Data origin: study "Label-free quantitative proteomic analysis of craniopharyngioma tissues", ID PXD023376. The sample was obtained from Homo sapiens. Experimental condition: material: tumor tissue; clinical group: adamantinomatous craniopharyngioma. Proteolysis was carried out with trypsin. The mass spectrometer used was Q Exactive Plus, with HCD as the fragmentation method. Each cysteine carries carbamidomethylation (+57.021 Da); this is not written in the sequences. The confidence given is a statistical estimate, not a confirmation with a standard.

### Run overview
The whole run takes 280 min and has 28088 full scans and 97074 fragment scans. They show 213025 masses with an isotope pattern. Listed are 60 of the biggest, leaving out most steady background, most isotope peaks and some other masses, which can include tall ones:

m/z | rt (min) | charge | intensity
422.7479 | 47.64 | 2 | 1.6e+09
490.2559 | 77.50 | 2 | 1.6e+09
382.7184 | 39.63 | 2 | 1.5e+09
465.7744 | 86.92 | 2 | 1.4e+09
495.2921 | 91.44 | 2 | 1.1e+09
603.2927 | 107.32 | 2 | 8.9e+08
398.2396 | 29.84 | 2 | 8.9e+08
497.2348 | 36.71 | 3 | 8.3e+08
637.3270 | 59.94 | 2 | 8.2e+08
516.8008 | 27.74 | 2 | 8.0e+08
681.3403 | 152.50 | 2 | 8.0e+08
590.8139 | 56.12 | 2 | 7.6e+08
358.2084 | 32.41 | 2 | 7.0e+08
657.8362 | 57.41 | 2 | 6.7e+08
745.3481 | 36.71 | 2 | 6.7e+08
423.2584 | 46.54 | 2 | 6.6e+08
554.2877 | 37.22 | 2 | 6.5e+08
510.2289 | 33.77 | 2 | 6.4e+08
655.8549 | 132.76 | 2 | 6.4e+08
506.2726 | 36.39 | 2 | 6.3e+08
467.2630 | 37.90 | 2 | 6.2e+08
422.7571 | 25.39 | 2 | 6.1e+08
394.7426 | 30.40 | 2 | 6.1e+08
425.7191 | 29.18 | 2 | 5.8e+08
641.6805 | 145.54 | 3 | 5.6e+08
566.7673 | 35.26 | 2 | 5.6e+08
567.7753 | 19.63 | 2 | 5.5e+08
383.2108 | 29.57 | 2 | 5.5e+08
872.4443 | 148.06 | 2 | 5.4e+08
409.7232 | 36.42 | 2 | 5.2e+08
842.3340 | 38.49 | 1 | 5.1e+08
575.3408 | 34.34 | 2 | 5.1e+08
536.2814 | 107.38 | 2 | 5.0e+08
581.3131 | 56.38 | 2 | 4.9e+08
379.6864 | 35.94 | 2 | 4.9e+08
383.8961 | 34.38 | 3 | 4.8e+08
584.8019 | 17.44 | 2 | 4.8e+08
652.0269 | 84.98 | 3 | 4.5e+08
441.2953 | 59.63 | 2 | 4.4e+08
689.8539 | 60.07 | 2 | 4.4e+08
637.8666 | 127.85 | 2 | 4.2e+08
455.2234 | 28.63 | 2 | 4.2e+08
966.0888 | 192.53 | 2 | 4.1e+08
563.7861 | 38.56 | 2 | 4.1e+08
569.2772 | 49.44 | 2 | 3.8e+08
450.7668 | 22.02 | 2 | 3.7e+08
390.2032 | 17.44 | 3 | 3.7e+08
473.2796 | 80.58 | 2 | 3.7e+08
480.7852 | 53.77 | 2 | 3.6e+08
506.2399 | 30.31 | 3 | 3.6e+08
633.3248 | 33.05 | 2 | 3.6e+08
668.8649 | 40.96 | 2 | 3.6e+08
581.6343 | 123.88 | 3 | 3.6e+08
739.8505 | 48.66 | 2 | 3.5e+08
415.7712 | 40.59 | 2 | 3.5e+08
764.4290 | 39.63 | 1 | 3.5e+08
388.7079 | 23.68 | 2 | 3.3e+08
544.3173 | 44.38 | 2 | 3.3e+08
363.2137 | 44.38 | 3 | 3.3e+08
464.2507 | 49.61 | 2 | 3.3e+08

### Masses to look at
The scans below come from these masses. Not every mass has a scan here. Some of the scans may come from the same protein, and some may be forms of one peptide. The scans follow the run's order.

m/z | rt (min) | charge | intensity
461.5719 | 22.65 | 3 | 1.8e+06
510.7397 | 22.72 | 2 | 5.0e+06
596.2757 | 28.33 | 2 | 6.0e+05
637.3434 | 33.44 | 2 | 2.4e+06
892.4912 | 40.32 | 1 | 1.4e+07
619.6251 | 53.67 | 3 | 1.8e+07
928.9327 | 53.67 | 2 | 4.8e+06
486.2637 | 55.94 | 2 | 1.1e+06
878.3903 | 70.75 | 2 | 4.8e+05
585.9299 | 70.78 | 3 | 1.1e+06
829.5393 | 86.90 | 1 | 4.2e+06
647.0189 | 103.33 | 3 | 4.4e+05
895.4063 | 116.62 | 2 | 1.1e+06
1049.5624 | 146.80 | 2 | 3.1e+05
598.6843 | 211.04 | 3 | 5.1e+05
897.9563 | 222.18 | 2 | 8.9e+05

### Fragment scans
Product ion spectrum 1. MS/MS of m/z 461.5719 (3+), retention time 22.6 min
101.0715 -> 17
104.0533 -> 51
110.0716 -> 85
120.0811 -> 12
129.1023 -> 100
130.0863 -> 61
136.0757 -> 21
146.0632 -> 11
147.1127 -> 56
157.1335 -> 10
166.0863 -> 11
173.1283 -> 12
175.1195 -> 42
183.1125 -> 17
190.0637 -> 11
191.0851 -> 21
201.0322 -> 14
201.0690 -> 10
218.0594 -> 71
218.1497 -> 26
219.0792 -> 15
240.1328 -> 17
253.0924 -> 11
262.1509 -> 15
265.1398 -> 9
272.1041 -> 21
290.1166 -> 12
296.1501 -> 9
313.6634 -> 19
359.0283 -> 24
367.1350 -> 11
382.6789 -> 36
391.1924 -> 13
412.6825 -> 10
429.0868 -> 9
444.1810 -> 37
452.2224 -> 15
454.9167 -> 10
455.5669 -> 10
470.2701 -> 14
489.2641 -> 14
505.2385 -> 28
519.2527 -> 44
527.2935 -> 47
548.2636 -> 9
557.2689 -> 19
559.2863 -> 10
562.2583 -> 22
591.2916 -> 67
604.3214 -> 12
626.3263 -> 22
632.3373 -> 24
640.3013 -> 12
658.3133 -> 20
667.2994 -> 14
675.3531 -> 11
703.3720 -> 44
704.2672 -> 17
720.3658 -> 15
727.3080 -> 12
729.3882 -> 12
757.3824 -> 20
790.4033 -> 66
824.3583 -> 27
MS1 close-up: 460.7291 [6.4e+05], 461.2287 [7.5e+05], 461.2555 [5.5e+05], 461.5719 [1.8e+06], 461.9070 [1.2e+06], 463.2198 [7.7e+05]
Interpreted peaks: 147.1127 -> y1 +K | 489.2641 -> y4 +DNI | 626.3263 -> y5 +H | 313.6634 -> y5²⁺ | 470.2701 -> y8²⁺ +ITV | 444.1810 -> b4 | 557.2689 -> b5 +I | 658.3133 -> b6 +T | 757.3824 -> b7 +V | 505.2385 -> b9²⁺ +HD | 562.2583 -> b10²⁺ +N | 129.1023 -> y1-H2O | 130.0863 -> y1-NH3 | 640.3013 -> b6-H2O | 729.3882 -> a7 | 455.5669 -> precursor-H2O³⁺ | 367.1350 -> internal HDN | 110.0716 -> immonium H
Peptide call: GRDDITVHDNIK
Conf.: almost certain
Source protein: Glycoprotein endo-alpha-1,2-mannosidase-like protein (MANEAL, Q5VSG8)

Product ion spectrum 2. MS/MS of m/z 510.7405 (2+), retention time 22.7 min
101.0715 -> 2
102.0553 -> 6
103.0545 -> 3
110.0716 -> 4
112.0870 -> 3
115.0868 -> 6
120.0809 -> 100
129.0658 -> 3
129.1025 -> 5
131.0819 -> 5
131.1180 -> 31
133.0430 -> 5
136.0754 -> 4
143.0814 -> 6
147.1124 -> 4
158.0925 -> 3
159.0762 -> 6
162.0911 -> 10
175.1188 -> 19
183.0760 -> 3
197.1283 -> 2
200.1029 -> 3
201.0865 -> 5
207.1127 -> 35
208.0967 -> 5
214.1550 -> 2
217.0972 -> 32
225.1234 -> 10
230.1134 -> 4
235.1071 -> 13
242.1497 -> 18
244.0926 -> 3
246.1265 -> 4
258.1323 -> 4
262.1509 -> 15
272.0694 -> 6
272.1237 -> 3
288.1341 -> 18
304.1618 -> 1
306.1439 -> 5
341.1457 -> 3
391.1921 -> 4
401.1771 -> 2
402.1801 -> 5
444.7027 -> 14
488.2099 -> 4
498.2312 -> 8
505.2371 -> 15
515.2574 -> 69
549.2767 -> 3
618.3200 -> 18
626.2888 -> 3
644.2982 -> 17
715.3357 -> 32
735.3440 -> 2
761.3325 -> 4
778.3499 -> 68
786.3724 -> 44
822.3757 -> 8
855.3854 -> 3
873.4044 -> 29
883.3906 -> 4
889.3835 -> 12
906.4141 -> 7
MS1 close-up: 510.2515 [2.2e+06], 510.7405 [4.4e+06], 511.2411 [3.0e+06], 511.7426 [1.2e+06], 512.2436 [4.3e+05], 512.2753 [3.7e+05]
Interpreted peaks: 175.1188 -> y1 +R | 304.1618 -> y2 +E | 515.2574 -> y4 +PN | 258.1323 -> y4²⁺ | 644.2982 -> y5 +E | 715.3357 -> y6 +A | 786.3724 -> y7 +A | 873.4044 -> y8 +S | 235.1071 -> b2 +FS | 306.1439 -> b3 +A | 158.0925 -> y1-NH3 | 401.1771 -> y3-NH3 | 498.2312 -> y4-NH3 | 626.2888 -> y5-H2O | 217.0972 -> b2-H2O | 288.1341 -> b3-H2O | 488.2099 -> b5-H2O | 207.1127 -> a2 | 115.0868 -> internal AA-CO | 131.0819 -> internal SA-CO | 143.0814 -> internal AA | 159.0762 -> internal SA | 183.0760 -> internal AE-H2O | 201.0865 -> internal AE | 230.1134 -> internal SAA | 244.0926 -> internal NE | 272.1237 -> internal AAE | 341.1457 -> internal EPN | 102.0553 -> immonium E | 112.0870 -> immonium R-NH3 | 120.0809 -> immonium F
Peptide call: FSAAEPNER
Conf.: almost certain
Source protein: Procollagen C-endopeptidase enhancer 2 (PCOLCE2, Q9UKZ9)

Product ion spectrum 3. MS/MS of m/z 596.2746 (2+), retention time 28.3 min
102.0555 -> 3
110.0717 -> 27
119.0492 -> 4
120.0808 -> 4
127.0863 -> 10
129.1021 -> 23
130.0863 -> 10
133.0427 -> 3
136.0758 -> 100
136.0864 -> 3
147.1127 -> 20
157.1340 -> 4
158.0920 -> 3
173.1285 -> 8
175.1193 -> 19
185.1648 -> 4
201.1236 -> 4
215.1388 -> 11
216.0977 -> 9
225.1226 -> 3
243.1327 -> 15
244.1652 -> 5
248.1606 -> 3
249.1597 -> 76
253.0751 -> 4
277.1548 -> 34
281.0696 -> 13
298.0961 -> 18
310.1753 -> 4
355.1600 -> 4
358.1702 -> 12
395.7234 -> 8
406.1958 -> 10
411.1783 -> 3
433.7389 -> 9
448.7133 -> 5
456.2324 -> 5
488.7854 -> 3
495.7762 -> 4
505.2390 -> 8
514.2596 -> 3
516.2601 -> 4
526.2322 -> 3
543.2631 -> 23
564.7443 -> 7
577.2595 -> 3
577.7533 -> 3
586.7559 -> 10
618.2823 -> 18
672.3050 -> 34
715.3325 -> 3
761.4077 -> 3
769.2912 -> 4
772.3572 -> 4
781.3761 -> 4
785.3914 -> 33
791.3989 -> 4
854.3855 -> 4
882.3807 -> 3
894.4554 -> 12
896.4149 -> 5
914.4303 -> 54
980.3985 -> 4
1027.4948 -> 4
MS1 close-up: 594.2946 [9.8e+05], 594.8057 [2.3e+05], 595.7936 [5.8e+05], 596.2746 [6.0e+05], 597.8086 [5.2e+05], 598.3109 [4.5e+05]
Interpreted peaks: 147.1127 -> y1 +K | 310.1753 -> y2 +Y | 781.3761 -> y6 | 894.4554 -> y7 +L | 516.2601 -> y8²⁺ +H | 298.0961 -> b2 +CH | 411.1783 -> b3 +L | 769.2912 -> b6 +EDN | 882.3807 -> b7 +L | 129.1021 -> y1-H2O | 130.0863 -> y1-NH3 | 133.0427 -> a1 | 854.3855 -> a7 | 102.0555 -> immonium E | 110.0717 -> immonium H | 136.0758 -> immonium Y
Peptide call: CHLEDNLYK
Conf.: almost certain
Source protein: Integrin beta-2 (ITGB2, P05107)

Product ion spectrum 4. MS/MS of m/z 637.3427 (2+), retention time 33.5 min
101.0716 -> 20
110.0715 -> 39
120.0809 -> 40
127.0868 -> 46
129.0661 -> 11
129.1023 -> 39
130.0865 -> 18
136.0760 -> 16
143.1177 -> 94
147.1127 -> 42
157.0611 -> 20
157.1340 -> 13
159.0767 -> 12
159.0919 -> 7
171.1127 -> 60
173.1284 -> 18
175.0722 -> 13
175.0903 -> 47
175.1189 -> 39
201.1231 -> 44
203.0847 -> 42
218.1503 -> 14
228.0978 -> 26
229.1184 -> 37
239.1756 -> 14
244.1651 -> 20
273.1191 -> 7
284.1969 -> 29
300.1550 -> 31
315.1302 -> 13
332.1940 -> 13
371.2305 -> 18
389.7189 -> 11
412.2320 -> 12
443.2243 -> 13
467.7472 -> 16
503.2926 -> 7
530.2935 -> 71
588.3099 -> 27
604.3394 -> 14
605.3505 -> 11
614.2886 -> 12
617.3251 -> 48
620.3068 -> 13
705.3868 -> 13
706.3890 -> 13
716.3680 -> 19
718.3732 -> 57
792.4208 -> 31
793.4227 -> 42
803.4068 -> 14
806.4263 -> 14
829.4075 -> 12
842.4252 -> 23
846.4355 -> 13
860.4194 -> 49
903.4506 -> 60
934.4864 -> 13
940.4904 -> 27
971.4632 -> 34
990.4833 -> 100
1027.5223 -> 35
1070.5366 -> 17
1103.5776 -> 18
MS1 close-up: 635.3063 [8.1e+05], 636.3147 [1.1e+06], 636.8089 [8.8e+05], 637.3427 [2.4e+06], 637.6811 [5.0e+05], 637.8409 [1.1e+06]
Interpreted peaks: 147.1127 -> y1 +K | 218.1503 -> y2 +A | 332.1940 -> y3 +N | 530.2935 -> y5 +PT | 617.3251 -> y6 +S | 718.3732 -> y7 +T | 846.4355 -> y8 +Q | 903.4506 -> y9 +G | 990.4833 -> y10 +S | 1103.5776 -> y11 +L | 171.1127 -> b2 +GL | 284.1969 -> b3 +L | 371.2305 -> b4 +S | 129.1023 -> y1-H2O | 130.0865 -> y1-NH3 | 201.1231 -> y2-NH3 | 829.4075 -> y8-NH3 | 443.2243 -> y9-H2O²⁺ | 143.1177 -> a2 | 273.1191 -> internal SGQ | 101.0716 -> immonium Q
Peptide call: GLLSGQTSPTNAK
Conf.: almost certain
Source protein: BLOC-1-related complex subunit 5 (BORCS5, Q969J3)
Probably mixed in: SSASFSTTAVSAR, charge 2, m/z 636.32; its peaks: 175.0722 -> b2 | 175.1189 -> y1 | 503.2926 -> y5 | 604.3394 -> y6 | 705.3868 -> y7 | 792.4208 -> y8

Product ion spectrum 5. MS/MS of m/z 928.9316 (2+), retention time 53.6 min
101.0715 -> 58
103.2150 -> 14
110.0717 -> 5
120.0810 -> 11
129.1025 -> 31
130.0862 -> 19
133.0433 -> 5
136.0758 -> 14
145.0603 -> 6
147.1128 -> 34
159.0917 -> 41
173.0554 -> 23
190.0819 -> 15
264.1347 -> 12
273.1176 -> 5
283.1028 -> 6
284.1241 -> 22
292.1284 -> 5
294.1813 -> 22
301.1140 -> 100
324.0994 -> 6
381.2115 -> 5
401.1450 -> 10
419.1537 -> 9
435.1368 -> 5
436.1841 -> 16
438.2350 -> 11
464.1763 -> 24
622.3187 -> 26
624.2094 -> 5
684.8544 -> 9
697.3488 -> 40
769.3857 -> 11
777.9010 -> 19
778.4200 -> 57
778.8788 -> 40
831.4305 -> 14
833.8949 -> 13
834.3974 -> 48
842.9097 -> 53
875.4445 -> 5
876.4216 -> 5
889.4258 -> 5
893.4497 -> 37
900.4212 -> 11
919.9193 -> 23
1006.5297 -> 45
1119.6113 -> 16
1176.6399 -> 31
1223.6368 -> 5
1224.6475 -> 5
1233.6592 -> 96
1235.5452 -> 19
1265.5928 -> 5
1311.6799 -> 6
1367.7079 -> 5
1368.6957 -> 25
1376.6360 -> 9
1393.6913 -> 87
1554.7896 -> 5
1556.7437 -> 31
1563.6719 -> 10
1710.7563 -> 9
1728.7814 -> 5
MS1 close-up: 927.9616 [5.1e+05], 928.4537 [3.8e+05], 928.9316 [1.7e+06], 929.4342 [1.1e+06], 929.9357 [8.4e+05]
Interpreted peaks: 147.1128 -> y1 +K | 294.1813 -> y2 +F | 381.2115 -> y3 +S | 438.2350 -> y4 +G | 622.3187 -> y6 +PS | 778.4200 -> y7 +R | 893.4497 -> y8 +D | 1006.5297 -> y9 +L | 1119.6113 -> y10 +L | 1176.6399 -> y11 +G | 1233.6592 -> y12 +G | 1393.6913 -> y13 +C | 697.3488 -> y13²⁺ | 1556.7437 -> y14 +Y | 778.8788 -> y14²⁺ | 842.9097 -> y15²⁺ +Q | 900.4212 -> y16²⁺ +D | 173.0554 -> b2 +GD | 301.1140 -> b3 +Q | 464.1763 -> b4 +Y | 624.2094 -> b5 +C | 1235.5452 -> b11 | 1563.6719 -> b15 | 1710.7563 -> b16 +F | 129.1025 -> y1-H2O | 130.0862 -> y1-NH3 | 875.4445 -> y8-H2O | 876.4216 -> y8-NH3 | 834.3974 -> y15-NH3²⁺ | 283.1028 -> b3-H2O | 145.0603 -> a2 | 273.1176 -> a3 | 436.1841 -> a4 | 919.9193 -> precursor-H2O²⁺ | 264.1347 -> internal QY-CO | 292.1284 -> internal QY | 324.0994 -> internal YC | 101.0715 -> immonium Q | 120.0810 -> immonium F | 133.0433 -> immonium C(cam) | 136.0758 -> immonium Y
Peptide call: GDQYCGGLLDRPSGSFK
Conf.: almost certain
Source protein: Procollagen C-endopeptidase enhancer 2 (PCOLCE2, Q9UKZ9)

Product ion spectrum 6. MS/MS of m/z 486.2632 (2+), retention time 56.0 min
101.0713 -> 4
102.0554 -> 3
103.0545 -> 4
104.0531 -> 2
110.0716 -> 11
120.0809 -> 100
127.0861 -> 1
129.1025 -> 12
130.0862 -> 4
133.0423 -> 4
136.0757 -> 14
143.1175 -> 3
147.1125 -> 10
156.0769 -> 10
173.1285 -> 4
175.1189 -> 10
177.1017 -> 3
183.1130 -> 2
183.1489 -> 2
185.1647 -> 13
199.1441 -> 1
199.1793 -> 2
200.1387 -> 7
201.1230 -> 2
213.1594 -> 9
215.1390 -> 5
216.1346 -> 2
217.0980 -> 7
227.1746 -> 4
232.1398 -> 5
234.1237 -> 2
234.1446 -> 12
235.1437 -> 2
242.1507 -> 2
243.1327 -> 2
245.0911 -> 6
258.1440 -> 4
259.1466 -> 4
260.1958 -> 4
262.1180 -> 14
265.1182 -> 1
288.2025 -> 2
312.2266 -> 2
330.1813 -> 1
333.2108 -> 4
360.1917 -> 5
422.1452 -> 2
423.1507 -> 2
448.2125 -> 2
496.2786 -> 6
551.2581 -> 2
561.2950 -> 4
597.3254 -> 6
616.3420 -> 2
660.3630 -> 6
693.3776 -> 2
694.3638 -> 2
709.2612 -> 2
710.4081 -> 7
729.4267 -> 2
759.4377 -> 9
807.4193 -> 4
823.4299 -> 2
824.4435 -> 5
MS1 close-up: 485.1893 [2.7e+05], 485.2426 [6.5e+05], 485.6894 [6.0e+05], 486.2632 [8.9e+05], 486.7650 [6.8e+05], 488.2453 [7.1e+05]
Interpreted peaks: 147.1125 -> y1 +K | 234.1446 -> y2 +S | 333.2108 -> y3 +V | 496.2786 -> y4 +Y | 597.3254 -> y5 +T | 710.4081 -> y6 +L | 824.4435 -> y7 +N | 262.1180 -> b2 +FN | 129.1025 -> y1-H2O | 130.0862 -> y1-NH3 | 216.1346 -> y2-H2O | 693.3776 -> y6-NH3 | 245.0911 -> b2-NH3 | 234.1237 -> a2 | 215.1390 -> internal LT | 265.1182 -> internal TY | 120.0809 -> immonium F | 136.0757 -> immonium Y
Peptide call: FNLTYVSK
Conf.: almost certain
Source protein: Threonine--tRNA ligase 2, cytoplasmic (TARS3, A2RTX5)

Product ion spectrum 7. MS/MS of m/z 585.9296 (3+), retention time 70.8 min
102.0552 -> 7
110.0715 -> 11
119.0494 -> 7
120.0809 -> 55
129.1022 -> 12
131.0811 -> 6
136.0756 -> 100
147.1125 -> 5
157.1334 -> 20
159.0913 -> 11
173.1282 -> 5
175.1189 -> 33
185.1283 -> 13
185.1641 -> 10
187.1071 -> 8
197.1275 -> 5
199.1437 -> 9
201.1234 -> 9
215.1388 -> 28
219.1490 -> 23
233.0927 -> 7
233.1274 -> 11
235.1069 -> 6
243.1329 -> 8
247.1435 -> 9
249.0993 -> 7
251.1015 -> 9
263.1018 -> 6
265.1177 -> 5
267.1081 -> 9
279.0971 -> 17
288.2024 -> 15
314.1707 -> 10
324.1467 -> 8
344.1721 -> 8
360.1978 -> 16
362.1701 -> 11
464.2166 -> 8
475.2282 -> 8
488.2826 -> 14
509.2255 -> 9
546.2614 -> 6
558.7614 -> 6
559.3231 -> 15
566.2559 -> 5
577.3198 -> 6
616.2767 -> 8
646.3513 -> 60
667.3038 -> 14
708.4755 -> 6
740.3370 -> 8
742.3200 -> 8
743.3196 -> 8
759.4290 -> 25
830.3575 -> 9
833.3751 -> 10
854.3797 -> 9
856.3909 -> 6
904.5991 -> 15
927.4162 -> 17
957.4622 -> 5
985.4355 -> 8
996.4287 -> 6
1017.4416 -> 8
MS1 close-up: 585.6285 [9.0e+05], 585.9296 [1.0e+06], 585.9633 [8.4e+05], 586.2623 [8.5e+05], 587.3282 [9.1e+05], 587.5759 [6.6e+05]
Interpreted peaks: 175.1189 -> y1 +R | 360.1978 -> y3 +GQ | 475.2282 -> y4 +N[Deamidated] | 546.2614 -> y5 +A | 740.3370 -> y7 +GH | 854.3797 -> y8 +N | 1017.4416 -> y9 +Y | 509.2255 -> y9²⁺ | 558.7614 -> y10²⁺ +V | 616.2767 -> y11²⁺ +D | 279.0971 -> b2 +YD | 265.1177 -> y5-NH3²⁺ | 251.1015 -> a2 | 314.1707 -> internal VDV | 362.1701 -> internal DFV | 110.0715 -> immonium H | 120.0809 -> immonium F | 136.0756 -> immonium Y
Peptide call: YDFVDVYNGHAN[Deamidated]GQR
Conf.: almost certain
Source protein: Procollagen C-endopeptidase enhancer 2 (PCOLCE2, Q9UKZ9)

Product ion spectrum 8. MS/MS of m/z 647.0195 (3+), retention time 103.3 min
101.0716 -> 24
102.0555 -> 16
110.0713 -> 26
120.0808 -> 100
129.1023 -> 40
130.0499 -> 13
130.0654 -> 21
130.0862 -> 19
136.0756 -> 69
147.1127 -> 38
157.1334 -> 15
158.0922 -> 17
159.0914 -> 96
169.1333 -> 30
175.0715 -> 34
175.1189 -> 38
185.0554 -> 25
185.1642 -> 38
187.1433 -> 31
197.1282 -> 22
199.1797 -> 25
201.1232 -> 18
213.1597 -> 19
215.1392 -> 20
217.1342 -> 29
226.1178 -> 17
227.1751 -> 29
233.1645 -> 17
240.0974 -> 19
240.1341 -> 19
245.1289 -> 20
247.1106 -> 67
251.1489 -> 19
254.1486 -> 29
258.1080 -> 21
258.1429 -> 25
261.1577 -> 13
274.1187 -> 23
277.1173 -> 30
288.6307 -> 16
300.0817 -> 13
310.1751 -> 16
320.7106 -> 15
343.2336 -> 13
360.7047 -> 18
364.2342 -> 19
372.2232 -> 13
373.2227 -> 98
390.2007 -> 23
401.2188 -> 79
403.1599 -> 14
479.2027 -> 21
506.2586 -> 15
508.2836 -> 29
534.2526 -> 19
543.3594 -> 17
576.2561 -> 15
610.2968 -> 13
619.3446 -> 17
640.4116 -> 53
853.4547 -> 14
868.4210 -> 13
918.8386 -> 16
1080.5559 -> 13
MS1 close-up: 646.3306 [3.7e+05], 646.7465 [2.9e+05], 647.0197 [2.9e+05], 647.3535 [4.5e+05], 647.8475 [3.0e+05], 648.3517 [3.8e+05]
Interpreted peaks: 175.1189 -> y1 +R | 543.3594 -> y5 | 640.4116 -> y6 +P | 320.7106 -> y6²⁺ | 261.1577 -> b2 +LF | 853.4547 -> b7 | 506.2586 -> b9²⁺ +SA | 158.0922 -> y1-NH3 | 1080.5559 -> b10-H2O | 233.1645 -> a2 | 102.0555 -> immonium E | 110.0713 -> immonium H | 120.0808 -> immonium F
Peptide call: LFNEHLVSASSNPALALR
Conf.: highly likely
Source protein: KICSTOR complex protein SZT2 (SZT2, Q5T011)

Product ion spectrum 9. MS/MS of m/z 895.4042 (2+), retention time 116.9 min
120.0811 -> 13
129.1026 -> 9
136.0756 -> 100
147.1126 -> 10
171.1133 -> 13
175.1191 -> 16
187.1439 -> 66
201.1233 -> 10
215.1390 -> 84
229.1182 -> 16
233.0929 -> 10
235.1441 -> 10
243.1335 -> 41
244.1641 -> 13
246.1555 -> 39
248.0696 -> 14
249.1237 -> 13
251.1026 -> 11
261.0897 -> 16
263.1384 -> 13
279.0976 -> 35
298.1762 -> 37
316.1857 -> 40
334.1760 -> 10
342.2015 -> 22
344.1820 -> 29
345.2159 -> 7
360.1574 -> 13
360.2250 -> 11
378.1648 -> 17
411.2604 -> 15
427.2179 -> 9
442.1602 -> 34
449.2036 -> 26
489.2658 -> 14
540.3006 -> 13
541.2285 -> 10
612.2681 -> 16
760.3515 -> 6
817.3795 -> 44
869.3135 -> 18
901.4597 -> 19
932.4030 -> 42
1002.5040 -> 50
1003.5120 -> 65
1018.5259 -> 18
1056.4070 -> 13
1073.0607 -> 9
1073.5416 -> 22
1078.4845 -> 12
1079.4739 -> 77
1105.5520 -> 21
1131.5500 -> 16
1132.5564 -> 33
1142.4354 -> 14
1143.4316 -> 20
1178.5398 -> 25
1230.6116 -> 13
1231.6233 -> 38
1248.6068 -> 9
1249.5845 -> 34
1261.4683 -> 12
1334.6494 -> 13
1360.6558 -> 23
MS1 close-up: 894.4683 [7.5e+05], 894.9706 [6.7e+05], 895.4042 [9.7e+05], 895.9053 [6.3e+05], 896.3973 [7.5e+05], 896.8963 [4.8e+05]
Interpreted peaks: 175.1191 -> y1 +R | 246.1555 -> y2 +A | 760.3515 -> y7 | 817.3795 -> y8 +G | 932.4030 -> y9 +N[Deamidated] | 1079.4739 -> y10 +F | 1178.5398 -> y11 +V | 1249.5845 -> y12 +A | 279.0976 -> b2 +YD | 442.1602 -> b3 +Y | 541.2285 -> b4 +V | 612.2681 -> b5 +A | 261.0897 -> b2-H2O | 251.1026 -> a2 | 334.1760 -> internal YVA | 378.1648 -> internal DYV | 449.2036 -> internal DYVA | 120.0811 -> immonium F | 136.0756 -> immonium Y
Peptide call: YDYVAVFN[Deamidated]GGEVNDAR
Conf.: almost certain
Source protein: Procollagen C-endopeptidase enhancer 2 (PCOLCE2, Q9UKZ9)

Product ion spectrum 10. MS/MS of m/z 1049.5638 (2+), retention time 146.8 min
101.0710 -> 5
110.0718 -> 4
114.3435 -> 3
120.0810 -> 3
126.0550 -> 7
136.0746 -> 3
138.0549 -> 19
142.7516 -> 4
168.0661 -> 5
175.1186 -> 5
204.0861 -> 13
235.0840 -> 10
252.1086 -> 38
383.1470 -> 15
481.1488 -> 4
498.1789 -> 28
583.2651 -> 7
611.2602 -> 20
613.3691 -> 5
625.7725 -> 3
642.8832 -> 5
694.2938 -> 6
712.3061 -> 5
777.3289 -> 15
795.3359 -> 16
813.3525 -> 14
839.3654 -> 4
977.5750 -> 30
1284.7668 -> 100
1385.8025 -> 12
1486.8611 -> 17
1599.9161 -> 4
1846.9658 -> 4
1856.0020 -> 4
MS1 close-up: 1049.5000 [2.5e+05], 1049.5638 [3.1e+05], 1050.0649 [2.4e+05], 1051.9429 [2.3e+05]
Interpreted peaks: no ion series assigned
Peptide call: no confident match
Several fragments fit a peptide of similar m/z: NHMDITTPPLPPVAPEVLR, charge 2, m/z 1049.06; its peaks: 175.1186 -> y1 | 252.1086 -> b2 | 383.1470 -> b3 | 498.1789 -> b4 | 611.2602 -> b5 | 613.3691 -> y5 | 712.3061 -> b6 | 813.3525 -> b7 | 977.5750 -> y9 | 1284.7668 -> y12 | 1486.8611 -> y14

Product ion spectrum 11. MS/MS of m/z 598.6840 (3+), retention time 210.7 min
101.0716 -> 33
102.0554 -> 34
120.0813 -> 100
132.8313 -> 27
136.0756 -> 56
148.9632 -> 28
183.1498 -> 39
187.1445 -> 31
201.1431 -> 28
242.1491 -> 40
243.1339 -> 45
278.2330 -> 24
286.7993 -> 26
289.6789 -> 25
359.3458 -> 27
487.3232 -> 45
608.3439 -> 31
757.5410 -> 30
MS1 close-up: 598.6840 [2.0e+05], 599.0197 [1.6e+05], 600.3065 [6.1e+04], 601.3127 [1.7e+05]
Interpreted peaks: no ion series assigned
Peptide call: not identified

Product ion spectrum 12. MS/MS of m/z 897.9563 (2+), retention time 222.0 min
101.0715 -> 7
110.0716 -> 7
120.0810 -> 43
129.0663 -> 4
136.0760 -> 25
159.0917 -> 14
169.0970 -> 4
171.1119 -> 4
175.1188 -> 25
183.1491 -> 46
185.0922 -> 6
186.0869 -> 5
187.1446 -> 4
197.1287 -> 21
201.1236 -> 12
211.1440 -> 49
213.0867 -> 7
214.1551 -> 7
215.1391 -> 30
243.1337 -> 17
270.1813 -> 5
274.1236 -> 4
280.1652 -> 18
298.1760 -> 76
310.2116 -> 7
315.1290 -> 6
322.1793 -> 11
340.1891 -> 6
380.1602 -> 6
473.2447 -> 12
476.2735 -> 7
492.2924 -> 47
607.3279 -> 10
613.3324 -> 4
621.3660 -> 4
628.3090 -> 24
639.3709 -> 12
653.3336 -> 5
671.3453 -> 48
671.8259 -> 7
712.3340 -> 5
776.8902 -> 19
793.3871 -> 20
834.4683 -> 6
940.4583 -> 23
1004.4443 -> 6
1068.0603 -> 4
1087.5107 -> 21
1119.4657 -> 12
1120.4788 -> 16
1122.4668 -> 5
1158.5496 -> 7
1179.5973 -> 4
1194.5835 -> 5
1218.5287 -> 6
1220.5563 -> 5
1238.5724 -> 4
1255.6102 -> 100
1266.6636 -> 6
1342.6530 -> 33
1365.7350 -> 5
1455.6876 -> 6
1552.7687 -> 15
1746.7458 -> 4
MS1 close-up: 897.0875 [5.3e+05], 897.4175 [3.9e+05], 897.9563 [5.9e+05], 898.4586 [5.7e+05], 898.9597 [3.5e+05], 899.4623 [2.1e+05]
Interpreted peaks: 175.1188 -> y1 +R | 492.2924 -> y4 +GIF | 607.3279 -> y5 +D | 793.3871 -> y7 +GE | 940.4583 -> y8 +F | 1087.5107 -> y9 +F | 1158.5496 -> y10 +A | 1255.6102 -> y11 +P | 628.3090 -> y11²⁺ | 1342.6530 -> y12 +S | 671.8259 -> y12²⁺ | 1552.7687 -> y14 +PL | 776.8902 -> y14²⁺ | 243.1337 -> b2 +EL | 340.1891 -> b3 +P | 1238.5724 -> y11-NH3 | 322.1793 -> b3-H2O | 1455.6876 -> b14-H2O | 215.1391 -> a2 | 169.0970 -> internal PA | 171.1119 -> internal GI | 183.1491 -> internal LP-CO | 185.0922 -> internal SP | 201.1236 -> internal LS | 211.1440 -> internal LP | 280.1652 -> internal PLS-H2O | 298.1760 -> internal PLS | 613.3324 -> internal PLSPAF | 120.0810 -> immonium F
Peptide call: ELPLSPAFFGEDGIFR
Conf.: almost certain
Source protein: Pre-B-cell leukemia transcription factor-interacting protein 1 (PBXIP1, Q96AQ6)

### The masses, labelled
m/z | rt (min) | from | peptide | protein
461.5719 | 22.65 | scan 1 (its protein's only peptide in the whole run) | GRDDITVHDNIK | MANEAL (rests on one peptide)
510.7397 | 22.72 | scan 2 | FSAAEPNER | PCOLCE2
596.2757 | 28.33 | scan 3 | CHLEDNLYK | ITGB2
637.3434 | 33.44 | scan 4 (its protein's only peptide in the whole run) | GLLSGQTSPTNAK | BORCS5 (rests on one peptide)
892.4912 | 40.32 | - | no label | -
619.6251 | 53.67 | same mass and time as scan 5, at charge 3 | GDQYCGGLLDRPSGSFK | PCOLCE2
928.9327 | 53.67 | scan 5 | GDQYCGGLLDRPSGSFK | PCOLCE2
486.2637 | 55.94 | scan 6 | FNLTYVSK | TARS3
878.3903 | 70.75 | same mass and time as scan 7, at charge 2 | YDFVDVYNGHAN[Deamidated]GQR | PCOLCE2
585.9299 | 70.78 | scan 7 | YDFVDVYNGHAN[Deamidated]GQR | PCOLCE2
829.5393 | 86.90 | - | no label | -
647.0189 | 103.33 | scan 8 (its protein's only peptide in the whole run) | LFNEHLVSASSNPALALR | SZT2 (rests on one peptide)
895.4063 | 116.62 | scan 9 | YDYVAVFN[Deamidated]GGEVNDAR | PCOLCE2
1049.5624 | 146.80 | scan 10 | no label | -
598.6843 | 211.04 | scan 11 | no label | -
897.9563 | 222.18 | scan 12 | ELPLSPAFFGEDGIFR | PBXIP1

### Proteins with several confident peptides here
- Scans 2, 5, 7 and 9: 4 peptides of Procollagen C-endopeptidase enhancer 2 (PCOLCE2, Q9UKZ9). These scans cover residues 88-102, 141-166 and 210-225 of its 415 residues.